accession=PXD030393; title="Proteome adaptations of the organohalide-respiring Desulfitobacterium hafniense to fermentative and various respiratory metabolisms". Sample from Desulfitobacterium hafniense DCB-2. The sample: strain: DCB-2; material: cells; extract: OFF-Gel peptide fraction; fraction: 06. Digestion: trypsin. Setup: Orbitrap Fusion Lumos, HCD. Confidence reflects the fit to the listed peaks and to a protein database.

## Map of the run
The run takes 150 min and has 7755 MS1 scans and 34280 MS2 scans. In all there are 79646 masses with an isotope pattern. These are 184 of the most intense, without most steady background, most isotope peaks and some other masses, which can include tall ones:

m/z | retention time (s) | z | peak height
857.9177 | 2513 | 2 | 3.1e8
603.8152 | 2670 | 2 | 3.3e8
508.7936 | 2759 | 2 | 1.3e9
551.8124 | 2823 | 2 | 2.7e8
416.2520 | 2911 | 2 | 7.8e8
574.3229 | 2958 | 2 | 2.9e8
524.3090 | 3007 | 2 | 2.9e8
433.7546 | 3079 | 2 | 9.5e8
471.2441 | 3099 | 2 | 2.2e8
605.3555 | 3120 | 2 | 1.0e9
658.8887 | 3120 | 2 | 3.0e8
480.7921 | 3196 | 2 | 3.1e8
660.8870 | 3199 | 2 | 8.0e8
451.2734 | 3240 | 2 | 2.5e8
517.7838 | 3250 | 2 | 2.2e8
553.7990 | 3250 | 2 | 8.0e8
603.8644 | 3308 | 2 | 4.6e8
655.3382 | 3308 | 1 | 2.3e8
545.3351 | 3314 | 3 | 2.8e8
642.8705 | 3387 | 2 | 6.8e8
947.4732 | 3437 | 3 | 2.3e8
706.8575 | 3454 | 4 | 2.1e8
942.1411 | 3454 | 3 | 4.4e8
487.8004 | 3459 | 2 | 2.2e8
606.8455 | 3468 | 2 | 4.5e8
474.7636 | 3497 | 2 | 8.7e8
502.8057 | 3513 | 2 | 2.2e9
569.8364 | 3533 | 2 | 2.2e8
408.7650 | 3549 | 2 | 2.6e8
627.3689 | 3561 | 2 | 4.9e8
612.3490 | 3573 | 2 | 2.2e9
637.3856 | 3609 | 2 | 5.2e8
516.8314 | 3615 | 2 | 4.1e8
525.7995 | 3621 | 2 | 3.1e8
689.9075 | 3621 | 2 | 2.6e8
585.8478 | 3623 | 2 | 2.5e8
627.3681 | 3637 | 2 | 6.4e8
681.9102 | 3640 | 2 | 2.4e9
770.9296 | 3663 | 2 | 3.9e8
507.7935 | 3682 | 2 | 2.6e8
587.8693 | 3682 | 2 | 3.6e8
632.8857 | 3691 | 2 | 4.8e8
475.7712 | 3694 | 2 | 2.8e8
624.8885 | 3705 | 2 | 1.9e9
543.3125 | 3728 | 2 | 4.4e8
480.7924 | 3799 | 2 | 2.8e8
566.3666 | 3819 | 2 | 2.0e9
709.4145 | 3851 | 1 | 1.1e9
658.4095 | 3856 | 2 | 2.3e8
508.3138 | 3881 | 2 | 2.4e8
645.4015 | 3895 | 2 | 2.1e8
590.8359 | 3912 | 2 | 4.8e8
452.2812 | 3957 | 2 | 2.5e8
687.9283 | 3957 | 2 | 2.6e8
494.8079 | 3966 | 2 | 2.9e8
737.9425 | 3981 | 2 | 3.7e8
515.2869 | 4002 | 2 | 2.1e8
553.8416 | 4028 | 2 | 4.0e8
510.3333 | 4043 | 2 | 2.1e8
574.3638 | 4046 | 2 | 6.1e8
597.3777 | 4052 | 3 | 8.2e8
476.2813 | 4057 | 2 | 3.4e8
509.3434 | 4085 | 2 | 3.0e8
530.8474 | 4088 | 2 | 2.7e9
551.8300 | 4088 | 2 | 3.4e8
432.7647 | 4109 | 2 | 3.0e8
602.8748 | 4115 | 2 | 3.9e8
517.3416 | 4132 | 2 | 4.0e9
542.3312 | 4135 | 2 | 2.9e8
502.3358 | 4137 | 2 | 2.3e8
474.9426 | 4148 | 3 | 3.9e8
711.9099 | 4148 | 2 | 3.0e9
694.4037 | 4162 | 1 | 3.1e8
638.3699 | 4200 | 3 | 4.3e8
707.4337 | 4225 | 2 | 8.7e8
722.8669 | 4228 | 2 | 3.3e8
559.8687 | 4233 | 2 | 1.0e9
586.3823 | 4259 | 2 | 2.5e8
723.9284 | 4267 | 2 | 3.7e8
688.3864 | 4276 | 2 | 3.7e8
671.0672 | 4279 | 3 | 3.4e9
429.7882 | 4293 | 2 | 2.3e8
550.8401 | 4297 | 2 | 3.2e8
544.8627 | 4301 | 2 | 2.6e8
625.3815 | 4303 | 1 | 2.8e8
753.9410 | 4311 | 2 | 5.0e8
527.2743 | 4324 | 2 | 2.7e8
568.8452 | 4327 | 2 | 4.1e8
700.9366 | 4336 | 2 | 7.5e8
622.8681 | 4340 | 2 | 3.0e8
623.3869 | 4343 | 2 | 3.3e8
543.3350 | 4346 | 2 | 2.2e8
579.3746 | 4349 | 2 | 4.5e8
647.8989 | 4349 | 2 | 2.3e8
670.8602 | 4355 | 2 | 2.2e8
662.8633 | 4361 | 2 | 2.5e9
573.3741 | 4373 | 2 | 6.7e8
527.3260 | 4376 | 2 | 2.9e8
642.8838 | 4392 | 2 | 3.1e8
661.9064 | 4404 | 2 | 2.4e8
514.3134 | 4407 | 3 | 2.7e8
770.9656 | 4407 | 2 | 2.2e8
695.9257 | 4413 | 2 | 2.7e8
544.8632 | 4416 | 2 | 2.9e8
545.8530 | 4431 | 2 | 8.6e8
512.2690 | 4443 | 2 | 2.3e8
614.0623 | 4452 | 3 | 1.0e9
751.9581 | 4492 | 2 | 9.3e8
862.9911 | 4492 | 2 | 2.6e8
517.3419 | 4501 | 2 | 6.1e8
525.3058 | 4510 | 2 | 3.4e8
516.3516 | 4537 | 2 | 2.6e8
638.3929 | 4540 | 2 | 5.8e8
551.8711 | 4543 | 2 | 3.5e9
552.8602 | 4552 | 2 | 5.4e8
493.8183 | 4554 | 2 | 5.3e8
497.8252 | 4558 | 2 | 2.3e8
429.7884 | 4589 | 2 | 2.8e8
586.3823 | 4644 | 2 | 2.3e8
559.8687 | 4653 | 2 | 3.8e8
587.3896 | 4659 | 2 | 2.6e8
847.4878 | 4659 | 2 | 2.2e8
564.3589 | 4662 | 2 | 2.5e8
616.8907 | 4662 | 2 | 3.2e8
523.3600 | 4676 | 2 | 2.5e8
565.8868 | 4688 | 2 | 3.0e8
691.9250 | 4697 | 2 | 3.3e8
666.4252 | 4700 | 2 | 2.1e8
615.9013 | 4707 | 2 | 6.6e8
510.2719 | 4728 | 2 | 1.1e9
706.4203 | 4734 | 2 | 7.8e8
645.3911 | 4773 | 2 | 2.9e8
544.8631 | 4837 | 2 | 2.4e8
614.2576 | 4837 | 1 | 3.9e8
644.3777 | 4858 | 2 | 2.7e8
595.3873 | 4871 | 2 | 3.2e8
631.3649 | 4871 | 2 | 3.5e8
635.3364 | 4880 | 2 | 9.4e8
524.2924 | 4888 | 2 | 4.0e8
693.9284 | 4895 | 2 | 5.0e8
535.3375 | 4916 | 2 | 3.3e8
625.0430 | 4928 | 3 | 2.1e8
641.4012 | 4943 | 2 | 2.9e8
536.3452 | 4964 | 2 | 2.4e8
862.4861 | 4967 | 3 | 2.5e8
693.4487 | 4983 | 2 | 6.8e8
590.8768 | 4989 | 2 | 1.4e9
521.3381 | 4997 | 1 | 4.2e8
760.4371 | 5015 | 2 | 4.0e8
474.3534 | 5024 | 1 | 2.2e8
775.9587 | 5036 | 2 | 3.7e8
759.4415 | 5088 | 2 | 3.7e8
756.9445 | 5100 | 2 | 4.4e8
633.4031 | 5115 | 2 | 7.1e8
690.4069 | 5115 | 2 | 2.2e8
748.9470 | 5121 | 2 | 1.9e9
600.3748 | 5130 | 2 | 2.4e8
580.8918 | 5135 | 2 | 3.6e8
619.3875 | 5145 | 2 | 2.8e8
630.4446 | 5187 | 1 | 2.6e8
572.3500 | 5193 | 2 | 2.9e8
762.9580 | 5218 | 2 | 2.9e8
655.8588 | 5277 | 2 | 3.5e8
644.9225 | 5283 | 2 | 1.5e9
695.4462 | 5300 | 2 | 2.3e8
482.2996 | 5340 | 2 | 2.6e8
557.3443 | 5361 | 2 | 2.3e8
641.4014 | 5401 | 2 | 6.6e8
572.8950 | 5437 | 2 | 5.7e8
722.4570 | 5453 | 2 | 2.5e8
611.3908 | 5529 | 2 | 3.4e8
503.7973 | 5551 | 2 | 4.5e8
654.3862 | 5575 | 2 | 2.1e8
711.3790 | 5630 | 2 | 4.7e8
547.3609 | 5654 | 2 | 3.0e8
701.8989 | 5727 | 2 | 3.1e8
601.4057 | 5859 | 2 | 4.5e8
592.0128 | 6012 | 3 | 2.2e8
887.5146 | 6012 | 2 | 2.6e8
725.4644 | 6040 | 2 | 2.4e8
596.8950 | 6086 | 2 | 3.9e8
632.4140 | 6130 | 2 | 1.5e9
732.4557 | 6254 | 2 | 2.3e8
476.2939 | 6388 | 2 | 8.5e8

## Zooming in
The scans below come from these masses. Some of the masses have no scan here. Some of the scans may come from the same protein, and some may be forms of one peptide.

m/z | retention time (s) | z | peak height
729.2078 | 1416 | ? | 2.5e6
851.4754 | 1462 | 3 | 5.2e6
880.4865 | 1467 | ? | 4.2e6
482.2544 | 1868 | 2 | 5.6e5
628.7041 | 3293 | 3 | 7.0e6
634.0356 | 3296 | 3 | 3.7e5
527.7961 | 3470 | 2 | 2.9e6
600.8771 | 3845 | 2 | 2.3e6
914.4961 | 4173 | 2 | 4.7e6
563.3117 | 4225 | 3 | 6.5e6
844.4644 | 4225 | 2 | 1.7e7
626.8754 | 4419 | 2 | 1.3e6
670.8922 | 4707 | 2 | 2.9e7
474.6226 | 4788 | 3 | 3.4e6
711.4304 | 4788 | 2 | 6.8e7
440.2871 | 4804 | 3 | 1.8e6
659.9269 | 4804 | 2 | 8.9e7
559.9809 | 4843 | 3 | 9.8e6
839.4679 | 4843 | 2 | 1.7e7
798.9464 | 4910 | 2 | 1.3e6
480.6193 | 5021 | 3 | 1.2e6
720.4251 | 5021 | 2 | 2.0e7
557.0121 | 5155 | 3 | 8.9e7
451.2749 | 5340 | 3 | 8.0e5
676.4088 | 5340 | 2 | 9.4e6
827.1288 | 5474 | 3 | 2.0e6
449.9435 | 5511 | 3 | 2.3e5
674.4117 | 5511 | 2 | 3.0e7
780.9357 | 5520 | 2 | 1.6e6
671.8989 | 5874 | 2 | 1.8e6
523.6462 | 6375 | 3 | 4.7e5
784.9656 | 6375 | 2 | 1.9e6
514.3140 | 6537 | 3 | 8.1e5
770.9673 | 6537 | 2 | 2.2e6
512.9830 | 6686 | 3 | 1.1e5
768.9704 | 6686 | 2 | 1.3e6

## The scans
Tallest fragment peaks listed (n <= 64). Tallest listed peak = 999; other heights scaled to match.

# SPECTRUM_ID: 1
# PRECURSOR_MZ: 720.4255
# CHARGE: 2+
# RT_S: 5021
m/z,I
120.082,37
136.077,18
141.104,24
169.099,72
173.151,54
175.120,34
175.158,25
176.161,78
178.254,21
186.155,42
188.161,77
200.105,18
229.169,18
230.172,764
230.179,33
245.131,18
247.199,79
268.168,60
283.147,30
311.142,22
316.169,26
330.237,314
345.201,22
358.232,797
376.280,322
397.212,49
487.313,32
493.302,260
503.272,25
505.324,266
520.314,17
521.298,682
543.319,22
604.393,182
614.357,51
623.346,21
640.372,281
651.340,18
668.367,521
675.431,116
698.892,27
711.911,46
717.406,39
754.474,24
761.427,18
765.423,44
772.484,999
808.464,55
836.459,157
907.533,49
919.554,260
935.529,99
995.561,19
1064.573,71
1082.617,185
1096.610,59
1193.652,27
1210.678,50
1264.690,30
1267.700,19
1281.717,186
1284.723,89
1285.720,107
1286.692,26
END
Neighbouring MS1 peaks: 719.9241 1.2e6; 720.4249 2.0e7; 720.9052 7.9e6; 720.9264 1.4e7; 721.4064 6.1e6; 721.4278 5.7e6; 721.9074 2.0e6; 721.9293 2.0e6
Labelled peaks: 120.082 -> F immonium, 136.077 -> Y immonium, 141.104 -> int. PA-CO, 169.099 -> int. PA, 230.172 -> cleaved tag, 245.131 -> int. FP, 268.168 -> int. PAV, 283.147 -> int. YF-CO, 311.142 -> int. YF, 316.169 -> int. FPA, 330.237 -> a(1), 358.232 -> b(1), 376.280 -> y(1), 397.212 -> int. PAVE, 487.313 -> y(2)-H2O, 493.302 -> a(2), 505.324 -> y(2), 521.298 -> b(2), 604.393 -> y(3), 640.372 -> a(3), 651.340 -> b(3)-NH3, 668.367 -> b(3), 675.431 -> y(4), 711.911 -> prec-NH3^2, 754.474 -> y(5)-H2O, 765.423 -> b(4), 772.484 -> y(5), 808.464 -> a(5), 836.459 -> b(5), 907.533 -> a(6), 919.554 -> y(6), 935.529 -> b(6), 1064.573 -> b(7), 1082.617 -> y(7)
Putative peptide: (tmt)-QYFPAVEK(tmt) 99%
Protein: Elongation factor G (Dhaf_2972, B8FYS2)

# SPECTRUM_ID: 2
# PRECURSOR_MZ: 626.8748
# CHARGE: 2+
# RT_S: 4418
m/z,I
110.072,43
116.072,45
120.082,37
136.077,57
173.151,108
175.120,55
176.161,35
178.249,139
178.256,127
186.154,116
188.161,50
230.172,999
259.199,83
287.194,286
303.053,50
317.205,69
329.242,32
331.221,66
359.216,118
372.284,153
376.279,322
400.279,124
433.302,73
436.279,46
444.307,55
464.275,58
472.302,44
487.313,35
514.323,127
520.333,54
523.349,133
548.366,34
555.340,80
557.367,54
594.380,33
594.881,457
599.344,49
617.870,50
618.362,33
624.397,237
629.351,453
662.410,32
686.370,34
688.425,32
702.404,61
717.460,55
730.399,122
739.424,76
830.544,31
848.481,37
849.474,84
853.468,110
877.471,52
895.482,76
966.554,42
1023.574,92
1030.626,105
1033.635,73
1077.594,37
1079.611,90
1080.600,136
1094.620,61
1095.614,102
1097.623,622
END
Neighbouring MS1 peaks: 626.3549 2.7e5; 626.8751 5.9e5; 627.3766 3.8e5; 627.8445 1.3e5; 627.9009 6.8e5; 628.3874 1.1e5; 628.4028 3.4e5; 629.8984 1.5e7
Labelled peaks: 120.082 -> F immonium, 230.172 -> cleaved tag, 259.199 -> a(1), 287.194 -> b(1), 372.284 -> a(2), 376.279 -> y(1), 400.279 -> b(2), 514.323 -> b(3), 523.349 -> y(2), 617.870 -> prec-H2O^2, 618.362 -> prec-NH3^2, 624.397 -> y(3), 629.351 -> b(4), 702.404 -> a(5), 730.399 -> b(5), 739.424 -> y(4), 849.474 -> a(6), 853.468 -> y(5), 877.471 -> b(6), 966.554 -> y(6)
Putative peptide: (tmt)-GINDTFK(tmt) 99%
Protein: PRC-barrel domain protein (Dhaf_0118, B8FZA4)

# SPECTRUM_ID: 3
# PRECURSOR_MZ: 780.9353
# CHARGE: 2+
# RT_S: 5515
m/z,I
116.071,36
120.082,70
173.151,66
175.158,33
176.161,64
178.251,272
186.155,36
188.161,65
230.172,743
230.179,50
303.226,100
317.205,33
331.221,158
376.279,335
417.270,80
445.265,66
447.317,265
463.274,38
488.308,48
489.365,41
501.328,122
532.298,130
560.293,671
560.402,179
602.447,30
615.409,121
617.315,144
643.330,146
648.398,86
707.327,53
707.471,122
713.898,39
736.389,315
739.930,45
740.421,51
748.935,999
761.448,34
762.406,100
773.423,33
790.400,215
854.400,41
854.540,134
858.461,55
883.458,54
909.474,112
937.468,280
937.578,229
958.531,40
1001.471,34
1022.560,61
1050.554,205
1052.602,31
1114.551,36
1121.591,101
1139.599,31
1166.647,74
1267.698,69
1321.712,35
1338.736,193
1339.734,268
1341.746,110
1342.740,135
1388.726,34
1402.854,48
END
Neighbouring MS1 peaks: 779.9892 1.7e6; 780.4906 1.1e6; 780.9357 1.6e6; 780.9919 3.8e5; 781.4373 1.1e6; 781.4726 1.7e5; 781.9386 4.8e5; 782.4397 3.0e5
Labelled peaks: 120.082 -> F immonium, 230.172 -> cleaved tag, 303.226 -> a(1), 331.221 -> b(1), 376.279 -> y(1), 417.270 -> a(2), 445.265 -> b(2), 447.317 -> y(2), 532.298 -> a(3), 560.293 -> b(3), 560.402 -> y(3), 643.330 -> b(4)-CH4SO, 707.327 -> b(4), 707.471 -> y(4), 748.935 -> prec-CH4SO^2, 790.400 -> b(5)-CH4SO, 854.400 -> b(5), 854.540 -> y(5), 937.468 -> b(6)-CH4SO, 937.578 -> y(6)-CH4SO, 1001.471 -> b(6), 1050.554 -> b(7)-CH4SO, 1052.602 -> y(7)-CH4SO, 1114.551 -> b(7), 1121.591 -> b(8)-CH4SO, 1166.647 -> y(8)-CH4SO
Putative peptide: (tmt)-TNDM(ox)FFLAK(tmt) 99%
Protein: Methyltransferase type 11 (Dhaf_0981, B8FYF4)

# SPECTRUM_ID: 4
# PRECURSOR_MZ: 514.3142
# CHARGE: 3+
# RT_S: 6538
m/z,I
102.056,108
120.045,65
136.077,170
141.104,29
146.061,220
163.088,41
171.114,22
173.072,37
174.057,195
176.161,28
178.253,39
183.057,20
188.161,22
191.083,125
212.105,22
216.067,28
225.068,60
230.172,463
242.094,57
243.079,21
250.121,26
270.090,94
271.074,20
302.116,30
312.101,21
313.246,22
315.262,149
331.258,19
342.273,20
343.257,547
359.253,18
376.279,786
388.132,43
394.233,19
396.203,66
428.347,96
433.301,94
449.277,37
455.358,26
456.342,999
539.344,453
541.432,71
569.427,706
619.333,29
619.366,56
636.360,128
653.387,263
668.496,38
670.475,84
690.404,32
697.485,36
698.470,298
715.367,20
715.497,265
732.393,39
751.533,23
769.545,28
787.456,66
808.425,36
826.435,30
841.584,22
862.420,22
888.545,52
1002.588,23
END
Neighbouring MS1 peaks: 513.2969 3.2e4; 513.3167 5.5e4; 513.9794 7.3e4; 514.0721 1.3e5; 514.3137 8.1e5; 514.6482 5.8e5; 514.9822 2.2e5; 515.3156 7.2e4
Labelled peaks: 102.056 -> E immonium, 136.077 -> Y immonium, 230.172 -> cleaved tag, 315.262 -> a(1), 343.257 -> b(1), 359.253 -> y(1)-NH3, 376.279 -> y(1), 428.347 -> a(2), 456.342 -> b(2), 539.344 -> y(2), 541.432 -> a(3), 569.427 -> b(3), 636.360 -> y(3)-NH3, 653.387 -> y(3), 670.475 -> a(4), 698.470 -> b(4), 826.435 -> y(4)-NH3, 888.545 -> b(5), 1002.588 -> b(6)
Putative peptide: (tmt)-LLLEW(kyn)NYK(tmt) 90%
Protein: Trigger factor domain protein (Dhaf_0732, B8FW10)

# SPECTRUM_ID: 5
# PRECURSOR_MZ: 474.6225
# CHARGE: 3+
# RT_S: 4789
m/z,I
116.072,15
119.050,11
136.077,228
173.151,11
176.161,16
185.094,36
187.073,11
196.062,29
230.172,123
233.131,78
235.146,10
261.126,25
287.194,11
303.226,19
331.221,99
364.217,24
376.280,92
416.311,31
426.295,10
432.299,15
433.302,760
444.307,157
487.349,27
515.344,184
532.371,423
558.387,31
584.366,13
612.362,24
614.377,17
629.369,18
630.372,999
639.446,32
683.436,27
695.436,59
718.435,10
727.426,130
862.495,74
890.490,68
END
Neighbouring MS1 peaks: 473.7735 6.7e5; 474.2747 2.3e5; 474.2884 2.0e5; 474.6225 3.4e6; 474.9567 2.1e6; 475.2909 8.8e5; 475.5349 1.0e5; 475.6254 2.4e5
Labelled peaks: 136.077 -> Y immonium, 187.073 -> int. AD, 230.172 -> cleaved tag, 233.131 -> int. PY-CO, 261.126 -> int. PY, 303.226 -> a(1), 331.221 -> b(1), 376.280 -> y(1), 416.311 -> a(2), 426.295 -> b(2)-H2O, 433.302 -> y(2), 444.307 -> b(2), 487.349 -> a(3), 515.344 -> b(3), 532.371 -> y(3), 612.362 -> b(4)-H2O, 630.372 -> b(4), 695.436 -> y(4), 727.426 -> b(5), 862.495 -> a(6), 890.490 -> b(6)
Putative peptide: (tmt)-TLADPYVGK(tmt) 99%
Protein: Elongation factor G (Dhaf_2972, B8FYS2)

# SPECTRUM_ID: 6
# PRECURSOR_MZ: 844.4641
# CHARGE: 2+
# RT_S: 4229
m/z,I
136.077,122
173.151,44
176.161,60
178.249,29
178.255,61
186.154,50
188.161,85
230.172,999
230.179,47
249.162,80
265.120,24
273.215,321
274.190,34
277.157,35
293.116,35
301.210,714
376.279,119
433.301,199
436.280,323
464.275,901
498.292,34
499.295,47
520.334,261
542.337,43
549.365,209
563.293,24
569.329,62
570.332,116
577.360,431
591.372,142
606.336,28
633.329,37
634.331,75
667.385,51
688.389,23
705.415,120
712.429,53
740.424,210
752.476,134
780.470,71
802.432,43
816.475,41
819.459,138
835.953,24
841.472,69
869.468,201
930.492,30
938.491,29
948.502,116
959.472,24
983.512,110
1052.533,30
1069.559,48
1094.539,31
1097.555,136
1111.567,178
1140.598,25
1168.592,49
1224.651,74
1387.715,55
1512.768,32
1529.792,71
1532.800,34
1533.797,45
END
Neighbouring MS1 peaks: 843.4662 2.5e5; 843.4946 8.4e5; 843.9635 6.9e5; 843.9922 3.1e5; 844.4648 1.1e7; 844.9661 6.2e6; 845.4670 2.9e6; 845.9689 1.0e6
Labelled peaks: 136.077 -> Y immonium, 230.172 -> cleaved tag, 249.162 -> int. YI-CO, 265.120 -> int. YE-CO, 273.215 -> a(1), 277.157 -> int. YI, 293.116 -> int. YE, 301.210 -> b(1), 376.279 -> y(1), 433.301 -> y(2), 436.280 -> a(2), 464.275 -> b(2), 520.334 -> y(3), 549.365 -> a(3), 577.360 -> b(3), 591.372 -> y(4), 688.389 -> y(5)-NH3, 705.415 -> y(5), 712.429 -> a(4), 740.424 -> b(4), 802.432 -> y(6)-NH3, 819.459 -> y(6), 835.953 -> prec-NH3^2, 841.472 -> a(5), 869.468 -> b(5), 930.492 -> y(7)-H2O, 948.502 -> y(7), 983.512 -> b(6), 1069.559 -> a(7), 1094.539 -> y(8)-NH3, 1097.555 -> b(7), 1111.567 -> y(8), 1140.598 -> a(8), 1168.592 -> b(8), 1224.651 -> y(9), 1387.715 -> y(10)
Putative peptide: (tmt)-AYIYENNASGK(tmt) 99%
Protein: Elongation factor G (Dhaf_2972, B8FYS2)

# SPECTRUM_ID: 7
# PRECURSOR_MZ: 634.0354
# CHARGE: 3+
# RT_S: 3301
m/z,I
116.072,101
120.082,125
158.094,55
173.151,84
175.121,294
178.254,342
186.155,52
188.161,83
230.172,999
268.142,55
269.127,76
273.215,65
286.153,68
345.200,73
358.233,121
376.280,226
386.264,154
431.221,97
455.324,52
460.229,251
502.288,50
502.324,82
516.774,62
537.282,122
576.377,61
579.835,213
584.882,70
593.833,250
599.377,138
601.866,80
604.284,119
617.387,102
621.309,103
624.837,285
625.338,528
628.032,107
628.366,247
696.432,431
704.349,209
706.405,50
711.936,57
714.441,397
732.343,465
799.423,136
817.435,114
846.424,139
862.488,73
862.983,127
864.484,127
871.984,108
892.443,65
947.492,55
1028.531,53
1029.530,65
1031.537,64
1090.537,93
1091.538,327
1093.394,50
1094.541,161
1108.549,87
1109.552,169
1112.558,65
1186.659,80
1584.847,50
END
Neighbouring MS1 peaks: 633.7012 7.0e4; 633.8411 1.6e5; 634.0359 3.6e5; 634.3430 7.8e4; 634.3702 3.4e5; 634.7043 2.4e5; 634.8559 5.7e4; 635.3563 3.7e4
Labelled peaks: 230.172 -> cleaved tag, 345.200 -> b(1), 376.280 -> y(1), 460.229 -> b(2), 584.882 -> y(6)^2, 593.833 -> b(7)^2, 599.377 -> y(3)-H2O, 604.284 -> b(4), 617.387 -> y(3), 628.032 -> prec-H2O^3, 628.366 -> prec-NH3^3, 696.432 -> y(4)-H2O, 704.349 -> a(5), 711.936 -> y(9)-H2O^2, 714.441 -> y(4), 732.343 -> b(5), 1186.659 -> b(7)
Putative peptide: (tmt)-DDSGQPK(tmt)PP(ox)QK(tmt) 65%; else none of these 35%
Protein: Sigma54 specific transcriptional regulator, Fis family (Dhaf_4608, B8FXK8), if the peptide is right

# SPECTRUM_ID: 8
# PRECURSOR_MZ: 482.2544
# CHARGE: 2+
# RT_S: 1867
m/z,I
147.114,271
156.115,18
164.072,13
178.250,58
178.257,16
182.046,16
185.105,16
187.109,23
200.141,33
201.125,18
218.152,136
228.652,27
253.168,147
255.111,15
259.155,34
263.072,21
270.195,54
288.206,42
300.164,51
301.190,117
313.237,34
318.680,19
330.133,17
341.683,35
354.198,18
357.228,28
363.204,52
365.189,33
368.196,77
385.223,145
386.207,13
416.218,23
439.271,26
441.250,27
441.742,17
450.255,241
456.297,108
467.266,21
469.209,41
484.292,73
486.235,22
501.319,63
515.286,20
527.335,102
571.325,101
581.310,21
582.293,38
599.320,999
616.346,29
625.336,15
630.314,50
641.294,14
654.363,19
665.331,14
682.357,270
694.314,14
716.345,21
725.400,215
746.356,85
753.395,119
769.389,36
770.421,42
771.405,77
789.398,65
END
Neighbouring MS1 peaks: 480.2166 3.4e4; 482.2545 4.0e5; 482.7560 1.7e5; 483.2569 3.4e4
Labelled peaks: none made
Putative peptide: no peptide assigned

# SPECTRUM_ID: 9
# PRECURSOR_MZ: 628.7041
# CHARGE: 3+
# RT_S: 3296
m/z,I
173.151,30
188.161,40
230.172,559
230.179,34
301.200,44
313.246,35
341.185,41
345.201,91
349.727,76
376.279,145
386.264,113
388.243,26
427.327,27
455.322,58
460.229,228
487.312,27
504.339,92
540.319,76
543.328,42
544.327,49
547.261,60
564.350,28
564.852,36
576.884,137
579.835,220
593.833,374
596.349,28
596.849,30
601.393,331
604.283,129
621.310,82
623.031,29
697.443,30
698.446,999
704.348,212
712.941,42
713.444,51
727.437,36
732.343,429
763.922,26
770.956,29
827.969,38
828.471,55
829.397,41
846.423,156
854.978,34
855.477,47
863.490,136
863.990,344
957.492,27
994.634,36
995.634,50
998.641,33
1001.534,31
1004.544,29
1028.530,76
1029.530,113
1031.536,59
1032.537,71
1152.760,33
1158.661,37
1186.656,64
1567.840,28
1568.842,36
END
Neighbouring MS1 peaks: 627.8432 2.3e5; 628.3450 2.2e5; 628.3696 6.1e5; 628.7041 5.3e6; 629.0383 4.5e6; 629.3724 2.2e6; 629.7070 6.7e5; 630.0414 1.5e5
Labelled peaks: 230.172 -> cleaved tag, 301.200 -> y(3)^2, 345.201 -> b(1), 349.727 -> y(4)^2, 376.279 -> y(1), 427.327 -> int. PK(tmt)-CO, 455.322 -> int. PK(tmt), 460.229 -> b(2), 487.312 -> y(2)-NH3, 504.339 -> y(2), 547.261 -> b(3), 576.884 -> y(6)^2, 593.833 -> b(7)^2, 601.393 -> y(3), 604.283 -> b(4), 623.031 -> prec-NH3^3, 698.446 -> y(4), 704.348 -> a(5), 712.941 -> y(9)^2, 713.444 -> y(9)^2 13C, 732.343 -> b(5), 829.397 -> b(6), 1152.760 -> y(6), 1158.661 -> a(7), 1186.656 -> b(7)
Putative peptide: (tmt)-DDSGQPK(tmt)PPQK(tmt) 99%
Protein: Sigma54 specific transcriptional regulator, Fis family (Dhaf_4608, B8FXK8)

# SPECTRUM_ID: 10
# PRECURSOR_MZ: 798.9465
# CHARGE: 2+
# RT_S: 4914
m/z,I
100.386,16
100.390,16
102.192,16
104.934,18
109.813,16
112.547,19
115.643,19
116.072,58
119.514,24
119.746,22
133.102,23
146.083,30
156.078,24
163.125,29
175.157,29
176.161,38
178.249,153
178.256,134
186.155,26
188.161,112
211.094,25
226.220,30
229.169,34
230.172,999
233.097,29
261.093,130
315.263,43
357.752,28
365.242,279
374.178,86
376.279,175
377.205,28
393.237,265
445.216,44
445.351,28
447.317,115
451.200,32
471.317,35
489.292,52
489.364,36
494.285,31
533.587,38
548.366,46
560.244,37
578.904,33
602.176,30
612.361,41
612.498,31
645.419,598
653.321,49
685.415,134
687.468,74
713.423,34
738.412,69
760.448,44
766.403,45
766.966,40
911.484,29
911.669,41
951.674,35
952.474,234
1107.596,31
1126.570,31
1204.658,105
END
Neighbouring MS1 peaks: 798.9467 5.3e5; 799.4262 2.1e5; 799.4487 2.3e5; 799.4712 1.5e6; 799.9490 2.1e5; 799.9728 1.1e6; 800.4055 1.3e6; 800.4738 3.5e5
Labelled peaks: 230.172 -> cleaved tag, 365.242 -> a(1), 374.178 -> int. PM(diox)L, 376.279 -> y(1), 393.237 -> b(1), 445.216 -> int. PM(diox)LA, 447.317 -> y(2), 548.366 -> y(3), 560.244 -> int. PM(diox)LAD, 645.419 -> y(4), 653.321 -> b(3), 738.412 -> a(4), 760.448 -> y(5), 766.403 -> b(4), 952.474 -> b(6), 1107.596 -> y(8), 1204.658 -> y(9)
Putative peptide: (tmt)-YPM(diox)LADPTAK(tmt) 90%
Protein: Alkyl hydroperoxide reductase C (Dhaf_0476, B8FTZ4)

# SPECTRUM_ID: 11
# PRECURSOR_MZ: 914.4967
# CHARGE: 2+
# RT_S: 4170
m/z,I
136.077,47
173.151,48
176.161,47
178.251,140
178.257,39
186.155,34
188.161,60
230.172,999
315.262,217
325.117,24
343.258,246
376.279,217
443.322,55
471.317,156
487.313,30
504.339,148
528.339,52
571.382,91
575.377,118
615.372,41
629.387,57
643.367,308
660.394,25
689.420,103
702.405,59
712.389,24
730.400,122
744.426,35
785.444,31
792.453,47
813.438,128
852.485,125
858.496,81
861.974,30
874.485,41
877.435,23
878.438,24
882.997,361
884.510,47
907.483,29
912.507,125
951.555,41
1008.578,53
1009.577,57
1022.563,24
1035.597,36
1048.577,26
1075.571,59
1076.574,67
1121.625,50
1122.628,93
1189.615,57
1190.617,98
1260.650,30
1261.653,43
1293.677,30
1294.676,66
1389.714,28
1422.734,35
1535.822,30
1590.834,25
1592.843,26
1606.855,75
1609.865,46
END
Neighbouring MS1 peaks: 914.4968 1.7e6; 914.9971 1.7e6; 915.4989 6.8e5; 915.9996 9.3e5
Labelled peaks: 136.077 -> Y immonium, 230.172 -> cleaved tag, 315.262 -> a(1), 343.258 -> b(1), 376.279 -> y(1), 443.322 -> a(2), 471.317 -> b(2), 487.313 -> y(2)-NH3, 504.339 -> y(2), 528.339 -> b(3), 575.377 -> y(3), 615.372 -> a(4), 643.367 -> b(4), 689.420 -> y(4), 702.405 -> a(5), 712.389 -> b(5)-H2O, 730.400 -> b(5), 813.438 -> b(6)-CH4SO, 852.485 -> y(5), 877.435 -> b(6), 878.438 -> b(6) 13C, 912.507 -> b(7)-CH4SO, 951.555 -> y(6), 1075.571 -> b(8)-CH4SO, 1076.574 -> b(8)-CH4SO 13C, 1121.625 -> y(8)-CH4SO, 1189.615 -> b(9)-CH4SO, 1260.650 -> b(10)-CH4SO, 1261.653 -> b(10)-CH4SO 13C, 1293.677 -> y(10)-CH4SO
Putative peptide: (tmt)-LQGDSM(ox)VYNAQK(tmt) 99%
Protein: Elongation factor G (Dhaf_2972, B8FYS2)

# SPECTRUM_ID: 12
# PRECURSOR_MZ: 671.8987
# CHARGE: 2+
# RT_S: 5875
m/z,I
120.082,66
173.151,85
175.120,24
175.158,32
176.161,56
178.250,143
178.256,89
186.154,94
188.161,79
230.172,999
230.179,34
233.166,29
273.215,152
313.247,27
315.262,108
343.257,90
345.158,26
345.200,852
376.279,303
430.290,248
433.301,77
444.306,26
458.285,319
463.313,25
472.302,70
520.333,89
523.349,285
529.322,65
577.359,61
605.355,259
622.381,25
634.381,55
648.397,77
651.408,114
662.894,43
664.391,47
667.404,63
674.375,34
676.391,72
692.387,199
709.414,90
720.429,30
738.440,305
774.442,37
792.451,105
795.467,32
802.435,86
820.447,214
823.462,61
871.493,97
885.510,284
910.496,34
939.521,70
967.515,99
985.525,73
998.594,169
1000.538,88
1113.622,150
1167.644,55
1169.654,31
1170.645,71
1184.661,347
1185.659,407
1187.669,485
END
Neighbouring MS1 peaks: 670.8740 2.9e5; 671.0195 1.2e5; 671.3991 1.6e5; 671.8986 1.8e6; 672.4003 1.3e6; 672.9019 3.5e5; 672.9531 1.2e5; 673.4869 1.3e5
Labelled peaks: 120.082 -> F immonium, 230.172 -> cleaved tag, 315.262 -> a(1), 343.257 -> b(1), 376.279 -> y(1), 433.301 -> y(2), 444.306 -> a(2), 472.302 -> b(2), 520.333 -> y(3), 529.322 -> b(3), 648.397 -> a(4), 662.894 -> prec-H2O^2, 667.404 -> y(4), 676.391 -> b(4), 795.467 -> a(5), 823.462 -> b(5), 871.493 -> y(6), 910.496 -> b(6), 939.521 -> a(7), 967.515 -> b(7), 1000.538 -> y(7)
Putative peptide: (tmt)-IEGFFSGK(tmt) 95%
Protein: PRC-barrel domain protein (Dhaf_0118, B8FZA4)
Probable second peptide in the scan: (tmt)-DIFSQFK(tmt) (2+), giving 458.285 -> b(2), 523.349 -> y(2), 605.355 -> b(3), 651.408 -> y(3), 692.387 -> b(4), 738.440 -> y(4), 820.447 -> b(5), 885.510 -> y(5), 998.594 -> y(6)

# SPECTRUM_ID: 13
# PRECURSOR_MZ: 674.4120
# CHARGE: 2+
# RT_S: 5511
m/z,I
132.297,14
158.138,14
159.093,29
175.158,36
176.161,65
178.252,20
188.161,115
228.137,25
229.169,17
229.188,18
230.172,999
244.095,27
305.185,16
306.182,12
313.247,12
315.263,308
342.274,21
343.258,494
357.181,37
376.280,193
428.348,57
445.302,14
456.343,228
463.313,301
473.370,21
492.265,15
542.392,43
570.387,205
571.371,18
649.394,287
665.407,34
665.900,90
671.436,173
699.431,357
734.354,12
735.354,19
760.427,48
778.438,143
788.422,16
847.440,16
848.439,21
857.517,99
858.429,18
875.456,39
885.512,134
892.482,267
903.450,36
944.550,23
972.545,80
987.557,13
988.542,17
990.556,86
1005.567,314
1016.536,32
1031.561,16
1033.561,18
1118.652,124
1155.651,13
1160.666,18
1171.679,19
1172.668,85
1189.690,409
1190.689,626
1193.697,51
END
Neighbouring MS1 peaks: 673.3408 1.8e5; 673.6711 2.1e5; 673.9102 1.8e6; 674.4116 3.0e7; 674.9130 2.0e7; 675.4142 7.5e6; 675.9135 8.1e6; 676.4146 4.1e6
Labelled peaks: 159.093 -> W immonium, 228.137 -> int. LN, 230.172 -> cleaved tag, 244.095 -> int. NE, 315.263 -> a(1), 343.258 -> b(1), 357.181 -> int. LNE, 376.280 -> y(1), 428.348 -> a(2), 445.302 -> y(2)-H2O, 456.343 -> b(2), 463.313 -> y(2), 542.392 -> a(3), 570.387 -> b(3), 649.394 -> y(3), 665.407 -> prec-H2O^2, 665.900 -> prec-NH3^2, 671.436 -> a(4), 699.431 -> b(4), 760.427 -> y(4)-H2O, 778.438 -> y(4), 857.517 -> a(5), 875.456 -> y(5)-NH3, 885.512 -> b(5), 892.482 -> y(5), 944.550 -> a(6), 972.545 -> b(6), 987.557 -> y(6)-H2O, 988.542 -> y(6)-NH3, 1005.567 -> y(6)
Putative peptide: (tmt)-LLNEWSK(tmt) 99%
Protein: Trigger factor domain protein (Dhaf_0732, B8FW10)

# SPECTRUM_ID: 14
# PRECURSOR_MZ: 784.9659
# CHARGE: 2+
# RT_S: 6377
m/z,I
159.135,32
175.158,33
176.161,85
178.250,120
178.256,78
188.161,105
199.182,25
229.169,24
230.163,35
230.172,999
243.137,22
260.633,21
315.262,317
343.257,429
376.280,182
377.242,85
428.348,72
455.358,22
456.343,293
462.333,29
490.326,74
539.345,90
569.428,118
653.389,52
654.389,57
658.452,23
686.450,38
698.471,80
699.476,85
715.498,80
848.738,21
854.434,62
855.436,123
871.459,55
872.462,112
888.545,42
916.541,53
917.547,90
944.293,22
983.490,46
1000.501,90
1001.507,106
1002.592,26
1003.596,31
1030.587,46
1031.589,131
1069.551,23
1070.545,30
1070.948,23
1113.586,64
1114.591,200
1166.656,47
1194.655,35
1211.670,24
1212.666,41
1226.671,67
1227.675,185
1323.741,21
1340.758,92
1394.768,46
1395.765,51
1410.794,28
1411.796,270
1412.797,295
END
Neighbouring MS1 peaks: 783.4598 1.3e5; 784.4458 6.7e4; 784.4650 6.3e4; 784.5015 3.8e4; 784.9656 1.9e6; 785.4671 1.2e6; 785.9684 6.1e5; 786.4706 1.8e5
Compared with scan 4, the neutral mass is about 28.00 Da heavier. Shared peaks include that scan's b(1), b(2), b(3), b(4), y(1), y(2) and y(3). Moved by the same mass: scan 4's b(5) to 916.541, b(6) to 1030.587.
Labelled peaks: 230.172 -> cleaved tag, 315.262 -> a(1), 343.257 -> b(1), 376.280 -> y(1), 428.348 -> a(2), 456.343 -> b(2), 539.345 -> y(2), 569.428 -> b(3), 653.389 -> y(3), 698.471 -> b(4), 854.434 -> y(4)-NH3, 871.459 -> y(4), 888.545 -> a(5), 916.541 -> b(5), 1000.501 -> y(5), 1001.507 -> y(5) 13C, 1002.592 -> a(6), 1003.596 -> a(6) 13C, 1030.587 -> b(6), 1113.586 -> y(6), 1226.671 -> y(7)
Putative peptide: (tmt)-LLLEW(diox)NYK(tmt) 90%
Protein: Trigger factor domain protein (Dhaf_0732, B8FW10)

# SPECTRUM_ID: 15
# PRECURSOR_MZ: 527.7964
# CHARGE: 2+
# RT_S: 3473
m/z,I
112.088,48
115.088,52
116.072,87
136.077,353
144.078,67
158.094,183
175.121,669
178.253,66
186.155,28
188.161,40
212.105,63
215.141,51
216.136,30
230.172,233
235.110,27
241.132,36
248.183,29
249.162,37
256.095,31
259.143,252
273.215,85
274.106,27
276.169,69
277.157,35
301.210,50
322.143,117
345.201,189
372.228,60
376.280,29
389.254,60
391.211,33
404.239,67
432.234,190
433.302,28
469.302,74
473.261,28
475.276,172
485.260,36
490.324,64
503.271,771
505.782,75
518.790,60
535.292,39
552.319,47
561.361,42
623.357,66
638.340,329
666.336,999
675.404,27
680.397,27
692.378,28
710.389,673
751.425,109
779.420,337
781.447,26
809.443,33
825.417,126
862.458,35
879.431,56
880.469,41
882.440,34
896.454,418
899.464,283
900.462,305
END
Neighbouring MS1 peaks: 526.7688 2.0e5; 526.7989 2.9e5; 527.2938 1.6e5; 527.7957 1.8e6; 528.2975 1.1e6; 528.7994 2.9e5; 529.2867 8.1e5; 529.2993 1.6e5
Labelled peaks: 112.088 -> R-NH3 immonium, 136.077 -> Y immonium, 158.094 -> y(1)-NH3, 175.121 -> y(1), 215.141 -> int. LT, 230.172 -> cleaved tag, 235.110 -> int. AY, 249.162 -> int. YL-CO, 259.143 -> y(2)-NH3, 276.169 -> y(2), 277.157 -> int. YL, 322.143 -> int. SAY, 345.201 -> b(1), 372.228 -> y(3)-NH3, 389.254 -> y(3), 404.239 -> a(2), 432.234 -> b(2), 475.276 -> a(3), 485.260 -> b(3)-H2O, 503.271 -> b(3), 518.790 -> prec-H2O^2, 535.292 -> y(4)-NH3, 552.319 -> y(4), 623.357 -> y(5), 638.340 -> a(4), 666.336 -> b(4), 692.378 -> y(6)-H2O, 710.389 -> y(6), 751.425 -> a(5), 779.420 -> b(5), 862.458 -> b(6)-H2O, 880.469 -> b(6)
Putative peptide: (tmt)-DSAYLTR 99%
Protein: Sigma54 specific transcriptional regulator, Fis family (Dhaf_4608, B8FXK8)
Probable second peptide in the scan: (tmt)-APAPGGEPNAGGK(tmt) (3+), giving 376.280 -> y(1), 433.302 -> y(2), 469.302 -> b(3), 490.324 -> y(3), 561.361 -> y(4), 675.404 -> y(5), 680.397 -> b(6), 809.443 -> b(7)

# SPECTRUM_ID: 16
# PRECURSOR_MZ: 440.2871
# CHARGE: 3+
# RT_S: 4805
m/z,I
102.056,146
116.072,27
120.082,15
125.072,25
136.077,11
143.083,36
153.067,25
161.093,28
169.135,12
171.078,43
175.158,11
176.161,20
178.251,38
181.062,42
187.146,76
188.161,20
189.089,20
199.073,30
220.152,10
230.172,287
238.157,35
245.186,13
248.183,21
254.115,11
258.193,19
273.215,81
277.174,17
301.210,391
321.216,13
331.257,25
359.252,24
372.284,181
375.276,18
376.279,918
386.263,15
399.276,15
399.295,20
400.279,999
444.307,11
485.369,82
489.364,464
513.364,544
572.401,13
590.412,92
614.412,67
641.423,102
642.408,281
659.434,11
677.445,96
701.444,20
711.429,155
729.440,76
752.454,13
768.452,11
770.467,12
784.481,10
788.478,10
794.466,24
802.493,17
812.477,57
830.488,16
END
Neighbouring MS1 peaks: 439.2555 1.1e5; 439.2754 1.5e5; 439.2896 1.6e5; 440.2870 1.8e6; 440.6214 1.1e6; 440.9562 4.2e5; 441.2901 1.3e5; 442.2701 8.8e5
Labelled peaks: 102.056 -> E immonium, 161.093 -> int. ST-CO, 171.078 -> int. ST-H2O, 189.089 -> int. ST, 230.172 -> cleaved tag, 245.186 -> y(2)^2, 273.215 -> a(1), 301.210 -> b(1), 359.252 -> y(1)-NH3, 372.284 -> a(2), 376.279 -> y(1), 400.279 -> b(2), 485.369 -> a(3), 489.364 -> y(2), 513.364 -> b(3), 572.401 -> y(3)-H2O, 590.412 -> y(3), 614.412 -> a(4), 642.408 -> b(4), 659.434 -> y(4)-H2O, 677.445 -> y(4), 701.444 -> a(5), 711.429 -> b(5)-H2O, 729.440 -> b(5), 788.478 -> y(5)-H2O, 802.493 -> a(6), 812.477 -> b(6)-H2O, 830.488 -> b(6)
Putative peptide: (tmt)-AVIESTLK(tmt) 99%
Protein: Trigger factor domain protein (Dhaf_0732, B8FW10)

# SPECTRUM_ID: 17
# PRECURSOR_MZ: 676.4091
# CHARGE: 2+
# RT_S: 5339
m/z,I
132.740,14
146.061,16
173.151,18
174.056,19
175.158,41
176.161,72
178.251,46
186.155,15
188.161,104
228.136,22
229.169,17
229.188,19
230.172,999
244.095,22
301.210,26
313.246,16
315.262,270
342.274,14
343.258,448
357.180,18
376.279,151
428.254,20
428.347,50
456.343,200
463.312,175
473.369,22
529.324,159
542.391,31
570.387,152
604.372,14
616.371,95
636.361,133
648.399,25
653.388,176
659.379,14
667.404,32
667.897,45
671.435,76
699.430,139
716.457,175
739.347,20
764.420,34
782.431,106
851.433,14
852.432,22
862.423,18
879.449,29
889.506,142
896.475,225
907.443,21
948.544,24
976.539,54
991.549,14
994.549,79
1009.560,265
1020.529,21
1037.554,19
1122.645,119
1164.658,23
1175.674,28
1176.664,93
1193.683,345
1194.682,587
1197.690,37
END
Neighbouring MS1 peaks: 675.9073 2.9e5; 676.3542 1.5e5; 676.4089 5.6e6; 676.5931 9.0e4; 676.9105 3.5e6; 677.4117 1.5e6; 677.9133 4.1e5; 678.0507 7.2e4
Relative to scan 13, this peptide measures about 3.99 Da heavier. Recurring here: scan 13's b(1), b(2), b(3), b(4), y(1) and y(2). Shifted by that mass: that scan's b(5) to 889.506, b(6) to 976.539, y(3) to 653.388, y(4) to 782.431, y(5) to 896.475.
Labelled peaks: 228.136 -> int. LN, 230.172 -> cleaved tag, 244.095 -> int. NE, 315.262 -> a(1), 343.258 -> b(1), 357.180 -> int. LNE, 376.279 -> y(1), 428.347 -> a(2), 456.343 -> b(2), 463.312 -> y(2), 542.391 -> a(3), 570.387 -> b(3), 636.361 -> y(3)-NH3, 653.388 -> y(3), 667.404 -> prec-H2O^2, 667.897 -> prec-NH3^2, 671.435 -> a(4), 699.430 -> b(4), 764.420 -> y(4)-H2O, 782.431 -> y(4), 879.449 -> y(5)-NH3, 889.506 -> b(5), 896.475 -> y(5), 948.544 -> a(6), 976.539 -> b(6), 991.549 -> y(6)-H2O, 1009.560 -> y(6)
Putative peptide: (tmt)-LLNEW(kyn)SK(tmt) 90%
Protein: Trigger factor domain protein (Dhaf_0732, B8FW10)

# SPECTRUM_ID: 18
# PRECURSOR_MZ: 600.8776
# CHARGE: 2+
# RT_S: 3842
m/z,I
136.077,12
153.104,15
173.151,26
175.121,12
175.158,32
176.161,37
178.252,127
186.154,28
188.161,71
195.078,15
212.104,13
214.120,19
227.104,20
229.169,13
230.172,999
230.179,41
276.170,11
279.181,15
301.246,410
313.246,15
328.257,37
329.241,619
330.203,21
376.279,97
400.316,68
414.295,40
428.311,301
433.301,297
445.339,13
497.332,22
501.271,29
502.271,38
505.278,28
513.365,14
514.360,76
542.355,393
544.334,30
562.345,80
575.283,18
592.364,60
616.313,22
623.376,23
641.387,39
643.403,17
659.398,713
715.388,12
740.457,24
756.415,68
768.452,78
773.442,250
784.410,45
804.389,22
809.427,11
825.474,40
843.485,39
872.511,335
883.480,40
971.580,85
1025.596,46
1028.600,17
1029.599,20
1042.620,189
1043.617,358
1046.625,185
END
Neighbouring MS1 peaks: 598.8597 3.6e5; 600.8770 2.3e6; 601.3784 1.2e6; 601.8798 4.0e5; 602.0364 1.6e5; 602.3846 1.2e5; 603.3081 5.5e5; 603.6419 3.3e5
Labelled peaks: 212.104 -> int. NP, 214.120 -> int. VN, 227.104 -> int. PE, 230.172 -> cleaved tag, 301.246 -> a(1), 329.241 -> b(1), 330.203 -> y(4)^2, 376.279 -> y(1), 400.316 -> a(2), 428.311 -> b(2), 433.301 -> y(2), 514.360 -> a(3), 542.355 -> b(3), 544.334 -> y(3)-H2O, 562.345 -> y(3), 592.364 -> prec-NH3^2, 641.387 -> y(4)-H2O, 659.398 -> y(4), 740.457 -> a(5), 756.415 -> y(5)-NH3, 768.452 -> b(5), 773.442 -> y(5), 825.474 -> b(6), 872.511 -> y(6)
Putative peptide: (tmt)-VVNPEGK(tmt) 99%
Protein: Alkyl hydroperoxide reductase C (Dhaf_0476, B8FTZ4)

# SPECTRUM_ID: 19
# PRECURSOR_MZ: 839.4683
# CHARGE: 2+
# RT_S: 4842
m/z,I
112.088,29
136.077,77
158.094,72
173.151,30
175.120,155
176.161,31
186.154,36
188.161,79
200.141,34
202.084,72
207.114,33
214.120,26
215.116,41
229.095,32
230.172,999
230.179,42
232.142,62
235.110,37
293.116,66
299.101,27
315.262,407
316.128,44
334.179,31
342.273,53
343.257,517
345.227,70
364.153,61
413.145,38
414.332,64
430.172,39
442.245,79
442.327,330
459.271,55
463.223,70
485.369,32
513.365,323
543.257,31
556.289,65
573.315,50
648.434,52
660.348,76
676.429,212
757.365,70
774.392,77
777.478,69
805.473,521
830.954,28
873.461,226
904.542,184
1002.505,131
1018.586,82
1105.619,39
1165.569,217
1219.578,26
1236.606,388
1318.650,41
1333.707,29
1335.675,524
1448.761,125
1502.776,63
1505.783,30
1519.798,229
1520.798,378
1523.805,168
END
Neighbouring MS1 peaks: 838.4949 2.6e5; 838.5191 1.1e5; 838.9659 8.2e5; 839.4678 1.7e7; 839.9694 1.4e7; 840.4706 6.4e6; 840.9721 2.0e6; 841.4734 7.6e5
Labelled peaks: 112.088 -> R-NH3 immonium, 136.077 -> Y immonium, 158.094 -> y(1)-NH3, 175.120 -> y(1), 202.084 -> int. NS, 207.114 -> int. AY-CO, 214.120 -> int. VN, 215.116 -> y(2)-NH3, 229.095 -> int. NN, 230.172 -> cleaved tag, 232.142 -> y(2), 235.110 -> int. AY, 293.116 -> int. YE, 315.262 -> a(1), 316.128 -> int. NSN, 334.179 -> int. VAY, 343.257 -> b(1), 345.227 -> y(3), 364.153 -> int. AYE, 414.332 -> a(2), 430.172 -> int. NSNN, 442.245 -> y(4)-NH3, 442.327 -> b(2), 459.271 -> y(4), 463.223 -> int. VAYE, 485.369 -> a(3), 513.365 -> b(3), 556.289 -> y(5)-NH3, 573.315 -> y(5), 648.434 -> a(4), 660.348 -> y(6), 676.429 -> b(4), 757.365 -> y(7)-NH3, 774.392 -> y(7), 777.478 -> a(5), 805.473 -> b(5), 830.954 -> prec-NH3^2, 873.461 -> y(8), 904.542 -> b(6), 1002.505 -> y(9), 1018.586 -> b(7), 1105.619 -> b(8), 1165.569 -> y(10), 1219.578 -> y(11)-NH3, 1236.606 -> y(11), 1318.650 -> y(12)-NH3, 1333.707 -> b(10), 1335.675 -> y(12)
Putative peptide: (tmt)-IVAYEVNSNNIGR 99%
Protein: Alkyl hydroperoxide reductase C (Dhaf_0476, B8FTZ4)

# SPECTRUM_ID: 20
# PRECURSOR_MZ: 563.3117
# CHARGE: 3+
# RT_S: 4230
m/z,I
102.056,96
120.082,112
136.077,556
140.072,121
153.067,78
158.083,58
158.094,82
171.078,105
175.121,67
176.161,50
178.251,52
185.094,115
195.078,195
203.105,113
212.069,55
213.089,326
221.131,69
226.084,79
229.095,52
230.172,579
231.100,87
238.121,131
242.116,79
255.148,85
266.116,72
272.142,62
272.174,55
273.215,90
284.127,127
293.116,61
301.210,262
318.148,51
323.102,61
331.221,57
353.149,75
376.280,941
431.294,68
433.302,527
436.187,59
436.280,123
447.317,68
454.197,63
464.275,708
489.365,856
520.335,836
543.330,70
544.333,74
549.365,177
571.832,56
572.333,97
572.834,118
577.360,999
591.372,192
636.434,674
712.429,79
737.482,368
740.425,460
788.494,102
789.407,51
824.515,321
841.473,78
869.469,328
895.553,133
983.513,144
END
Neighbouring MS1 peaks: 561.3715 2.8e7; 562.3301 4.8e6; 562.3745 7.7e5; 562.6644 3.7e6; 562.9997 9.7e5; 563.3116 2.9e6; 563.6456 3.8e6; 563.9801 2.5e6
Same neutral mass as scan 6, in a different charge state and at about the same time. Recurring here: scan 6's b(3), b(4), b(5), b(6), y(1), y(2), y(3) and y(4).
Labelled peaks: 102.056 -> E immonium, 136.077 -> Y immonium, 229.095 -> int. NN, 230.172 -> cleaved tag, 273.215 -> a(1), 293.116 -> int. YE, 301.210 -> b(1), 376.280 -> y(1), 433.302 -> y(2), 436.280 -> a(2), 464.275 -> b(2), 520.335 -> y(3), 549.365 -> a(3), 577.360 -> b(3), 591.372 -> y(4), 712.429 -> a(4), 740.425 -> b(4), 841.473 -> a(5), 869.469 -> b(5), 983.513 -> b(6)
Putative peptide: (tmt)-AYIYENNASGK(tmt) 99%
Protein: Elongation factor G (Dhaf_2972, B8FYS2)

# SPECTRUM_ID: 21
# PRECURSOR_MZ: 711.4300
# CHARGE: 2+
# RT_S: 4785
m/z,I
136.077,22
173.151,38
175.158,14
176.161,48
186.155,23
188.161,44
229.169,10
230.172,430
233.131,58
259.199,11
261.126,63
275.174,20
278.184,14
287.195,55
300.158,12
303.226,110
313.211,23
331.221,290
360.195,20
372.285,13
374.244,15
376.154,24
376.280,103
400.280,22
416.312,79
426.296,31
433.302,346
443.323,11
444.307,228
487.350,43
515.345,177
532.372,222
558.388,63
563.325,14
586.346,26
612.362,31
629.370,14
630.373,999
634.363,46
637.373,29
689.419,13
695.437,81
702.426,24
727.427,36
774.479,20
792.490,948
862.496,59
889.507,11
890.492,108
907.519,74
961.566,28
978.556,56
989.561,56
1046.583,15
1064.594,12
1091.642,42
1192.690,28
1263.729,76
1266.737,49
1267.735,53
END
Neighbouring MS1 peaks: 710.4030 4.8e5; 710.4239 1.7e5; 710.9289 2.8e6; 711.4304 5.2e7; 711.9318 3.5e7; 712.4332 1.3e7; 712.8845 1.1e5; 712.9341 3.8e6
The same neutral mass as scan 5, in a different charge state and at about the same time. Shared peaks include that scan's b(3), b(4), b(5), b(6), y(1), y(2), y(3) and y(4).
Labelled peaks: 136.077 -> Y immonium, 230.172 -> cleaved tag, 233.131 -> int. PY-CO, 261.126 -> int. PY, 300.158 -> int. LAD, 303.226 -> a(1), 331.221 -> b(1), 360.195 -> int. PYV, 376.154 -> int. DPY, 376.280 -> y(1), 416.312 -> a(2), 426.296 -> b(2)-H2O, 433.302 -> y(2), 444.307 -> b(2), 487.350 -> a(3), 515.345 -> b(3), 532.372 -> y(3), 612.362 -> b(4)-H2O, 630.373 -> b(4), 695.437 -> y(4), 702.426 -> prec-H2O^2, 727.427 -> b(5), 792.490 -> y(5), 862.496 -> a(6), 889.507 -> y(6)-H2O, 890.492 -> b(6), 907.519 -> y(6), 961.566 -> a(7), 978.556 -> y(7), 989.561 -> b(7), 1046.583 -> b(8), 1091.642 -> y(8)
Putative peptide: (tmt)-TLADPYVGK(tmt) 99%
Protein: Elongation factor G (Dhaf_2972, B8FYS2)

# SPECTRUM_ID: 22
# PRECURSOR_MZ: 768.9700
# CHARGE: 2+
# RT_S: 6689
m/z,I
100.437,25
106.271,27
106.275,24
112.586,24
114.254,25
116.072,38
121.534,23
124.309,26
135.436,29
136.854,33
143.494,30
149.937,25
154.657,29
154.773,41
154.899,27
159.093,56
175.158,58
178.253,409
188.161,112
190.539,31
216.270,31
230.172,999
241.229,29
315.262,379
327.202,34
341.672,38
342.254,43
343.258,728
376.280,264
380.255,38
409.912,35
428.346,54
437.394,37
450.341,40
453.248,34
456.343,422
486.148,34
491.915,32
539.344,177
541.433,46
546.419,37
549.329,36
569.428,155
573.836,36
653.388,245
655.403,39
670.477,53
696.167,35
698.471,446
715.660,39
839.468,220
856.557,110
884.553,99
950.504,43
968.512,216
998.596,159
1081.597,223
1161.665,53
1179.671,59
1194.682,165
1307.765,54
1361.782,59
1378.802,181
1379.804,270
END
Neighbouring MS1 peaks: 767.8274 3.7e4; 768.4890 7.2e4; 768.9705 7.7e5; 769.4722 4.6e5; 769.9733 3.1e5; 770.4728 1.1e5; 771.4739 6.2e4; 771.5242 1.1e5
Compared with scan 4, this peptide measures about 4.00 Da lighter. Shared peaks include that scan's b(1), b(2), b(3), b(4), y(1), y(2) and y(3). Shifted by that mass: scan 4's b(5) to 884.553, b(6) to 998.596.
Labelled peaks: 159.093 -> W immonium, 230.172 -> cleaved tag, 315.262 -> a(1), 343.258 -> b(1), 376.280 -> y(1), 428.346 -> a(2), 456.343 -> b(2), 539.344 -> y(2), 541.433 -> a(3), 569.428 -> b(3), 653.388 -> y(3), 670.477 -> a(4), 698.471 -> b(4), 839.468 -> y(4), 856.557 -> a(5), 884.553 -> b(5), 950.504 -> y(5)-H2O, 968.512 -> y(5), 998.596 -> b(6), 1081.597 -> y(6), 1161.665 -> b(7), 1194.682 -> y(7)
Putative peptide: (tmt)-LLLEWNYK(tmt) 99%
Protein: Trigger factor domain protein (Dhaf_0732, B8FW10)

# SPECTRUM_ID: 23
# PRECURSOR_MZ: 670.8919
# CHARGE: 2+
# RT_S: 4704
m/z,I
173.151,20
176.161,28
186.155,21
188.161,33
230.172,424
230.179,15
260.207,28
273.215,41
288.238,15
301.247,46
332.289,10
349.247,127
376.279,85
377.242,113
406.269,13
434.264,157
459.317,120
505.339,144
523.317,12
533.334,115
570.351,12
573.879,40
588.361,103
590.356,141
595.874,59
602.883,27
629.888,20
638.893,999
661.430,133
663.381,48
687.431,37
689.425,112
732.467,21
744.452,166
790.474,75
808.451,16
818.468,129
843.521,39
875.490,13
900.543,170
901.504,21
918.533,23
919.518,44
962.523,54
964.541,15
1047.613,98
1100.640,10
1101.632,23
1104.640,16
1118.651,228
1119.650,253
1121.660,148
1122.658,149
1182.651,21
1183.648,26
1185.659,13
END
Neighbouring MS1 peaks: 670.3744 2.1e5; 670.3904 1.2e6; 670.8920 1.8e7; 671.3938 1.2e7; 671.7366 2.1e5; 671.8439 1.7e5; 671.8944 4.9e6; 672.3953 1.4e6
Labelled peaks: 230.172 -> cleaved tag, 349.247 -> a(1), 376.279 -> y(1), 377.242 -> b(1), 406.269 -> a(2), 434.264 -> b(2), 459.317 -> y(2)-CH4SO, 505.339 -> a(3), 523.317 -> y(2), 533.334 -> b(3), 588.361 -> y(3)-CH4SO, 590.356 -> b(4), 638.893 -> prec-CH4SO^2, 661.430 -> a(5), 687.431 -> y(4)-CH4SO, 689.425 -> b(5), 744.452 -> y(5)-CH4SO, 790.474 -> a(6), 808.451 -> y(5), 818.468 -> b(6), 843.521 -> y(6)-CH4SO, 900.543 -> y(7)-CH4SO, 901.504 -> b(7)-CH4SO, 964.541 -> y(7)
Putative peptide: (tmt)-FGVGVEM(ox)K(tmt) 99%
Protein: Elongation factor G (Dhaf_2972, B8FYS2)

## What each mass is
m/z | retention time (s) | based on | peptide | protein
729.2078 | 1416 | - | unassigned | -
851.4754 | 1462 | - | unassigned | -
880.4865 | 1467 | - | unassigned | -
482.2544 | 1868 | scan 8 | unassigned | -
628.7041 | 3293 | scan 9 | (tmt)-DDSGQPK(tmt)PPQK(tmt) | Sigma54 specific transcriptional regulator, Fis family (B8FXK8)
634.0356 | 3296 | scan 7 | (tmt)-DDSGQPK(tmt)PP(ox)QK(tmt) (uncertain) | Sigma54 specific transcriptional regulator, Fis family (B8FXK8), if the peptide is right
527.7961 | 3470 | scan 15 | (tmt)-DSAYLTR | Sigma54 specific transcriptional regulator, Fis family (B8FXK8)
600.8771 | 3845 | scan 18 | (tmt)-VVNPEGK(tmt) | Alkyl hydroperoxide reductase C (B8FTZ4)
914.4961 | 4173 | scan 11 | (tmt)-LQGDSM(ox)VYNAQK(tmt) | Elongation factor G (B8FYS2)
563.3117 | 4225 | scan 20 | (tmt)-AYIYENNASGK(tmt) | Elongation factor G (B8FYS2)
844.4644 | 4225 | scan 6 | (tmt)-AYIYENNASGK(tmt) | Elongation factor G (B8FYS2)
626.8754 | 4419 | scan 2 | (tmt)-GINDTFK(tmt) | PRC-barrel domain protein (B8FZA4)
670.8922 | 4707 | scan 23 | (tmt)-FGVGVEM(ox)K(tmt) | Elongation factor G (B8FYS2)
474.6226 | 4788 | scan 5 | (tmt)-TLADPYVGK(tmt) | Elongation factor G (B8FYS2)
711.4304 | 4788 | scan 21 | (tmt)-TLADPYVGK(tmt) | Elongation factor G (B8FYS2)
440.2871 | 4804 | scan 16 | (tmt)-AVIESTLK(tmt) | Trigger factor domain protein (B8FW10)
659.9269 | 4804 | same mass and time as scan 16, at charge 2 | (tmt)-AVIESTLK(tmt) | Trigger factor domain protein (B8FW10)
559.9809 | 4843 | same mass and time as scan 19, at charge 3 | (tmt)-IVAYEVNSNNIGR | Alkyl hydroperoxide reductase C (B8FTZ4)
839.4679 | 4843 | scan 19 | (tmt)-IVAYEVNSNNIGR | Alkyl hydroperoxide reductase C (B8FTZ4)
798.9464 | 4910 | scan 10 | (tmt)-YPM(diox)LADPTAK(tmt) | Alkyl hydroperoxide reductase C (B8FTZ4)
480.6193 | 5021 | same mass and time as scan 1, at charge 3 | (tmt)-QYFPAVEK(tmt) | Elongation factor G (B8FYS2)
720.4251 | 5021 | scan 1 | (tmt)-QYFPAVEK(tmt) | Elongation factor G (B8FYS2)
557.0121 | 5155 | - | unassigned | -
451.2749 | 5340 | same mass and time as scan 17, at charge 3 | (tmt)-LLNEW(kyn)SK(tmt) | Trigger factor domain protein (B8FW10)
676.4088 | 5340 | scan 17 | (tmt)-LLNEW(kyn)SK(tmt) | Trigger factor domain protein (B8FW10)
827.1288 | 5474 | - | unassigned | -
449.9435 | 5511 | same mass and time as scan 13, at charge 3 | (tmt)-LLNEWSK(tmt) | Trigger factor domain protein (B8FW10)
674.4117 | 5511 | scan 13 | (tmt)-LLNEWSK(tmt) | Trigger factor domain protein (B8FW10)
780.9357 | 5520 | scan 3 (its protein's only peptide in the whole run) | (tmt)-TNDM(ox)FFLAK(tmt) | Methyltransferase type 11 (B8FYF4) (rests on one peptide)
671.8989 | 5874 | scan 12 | (tmt)-IEGFFSGK(tmt) | PRC-barrel domain protein (B8FZA4)
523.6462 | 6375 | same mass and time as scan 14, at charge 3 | (tmt)-LLLEW(diox)NYK(tmt) | Trigger factor domain protein (B8FW10)
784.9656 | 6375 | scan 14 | (tmt)-LLLEW(diox)NYK(tmt) | Trigger factor domain protein (B8FW10)
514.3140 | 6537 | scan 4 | (tmt)-LLLEW(kyn)NYK(tmt) | Trigger factor domain protein (B8FW10)
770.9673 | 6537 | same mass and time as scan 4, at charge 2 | (tmt)-LLLEW(kyn)NYK(tmt) | Trigger factor domain protein (B8FW10)
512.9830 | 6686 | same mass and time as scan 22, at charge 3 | (tmt)-LLLEWNYK(tmt) | Trigger factor domain protein (B8FW10)
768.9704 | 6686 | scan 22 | (tmt)-LLLEWNYK(tmt) | Trigger factor domain protein (B8FW10)

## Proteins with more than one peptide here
- Scans 1, 5, 6, 11, 20, 21 and 23: 5 peptides of Elongation factor G (Dhaf_2972, B8FYS2). These scans cover residues 183-193, 294-302, 313-324, 447-454 and 513-520 of its 673 residues.
- Scans 2 and 12: 2 peptides of PRC-barrel domain protein (Dhaf_0118, B8FZA4). These scans cover residues 131-138 and 170-176 of its 301 residues.
- Scans 4, 13, 14, 16, 17 and 22: 3 peptides of Trigger factor domain protein (Dhaf_0732, B8FW10). These scans cover residues 28-42 and 293-300 of its 311 residues.
- Scans 9 and 15: 2 peptides of Sigma54 specific transcriptional regulator, Fis family (Dhaf_4608, B8FXK8). These scans cover residues 262-279 of its 666 residues. Scan 7 may belong here too.
- Scans 10, 18 and 19: 3 peptides of Alkyl hydroperoxide reductase C (Dhaf_0476, B8FTZ4). These scans cover residues 94-103 and 124-143 of its 187 residues.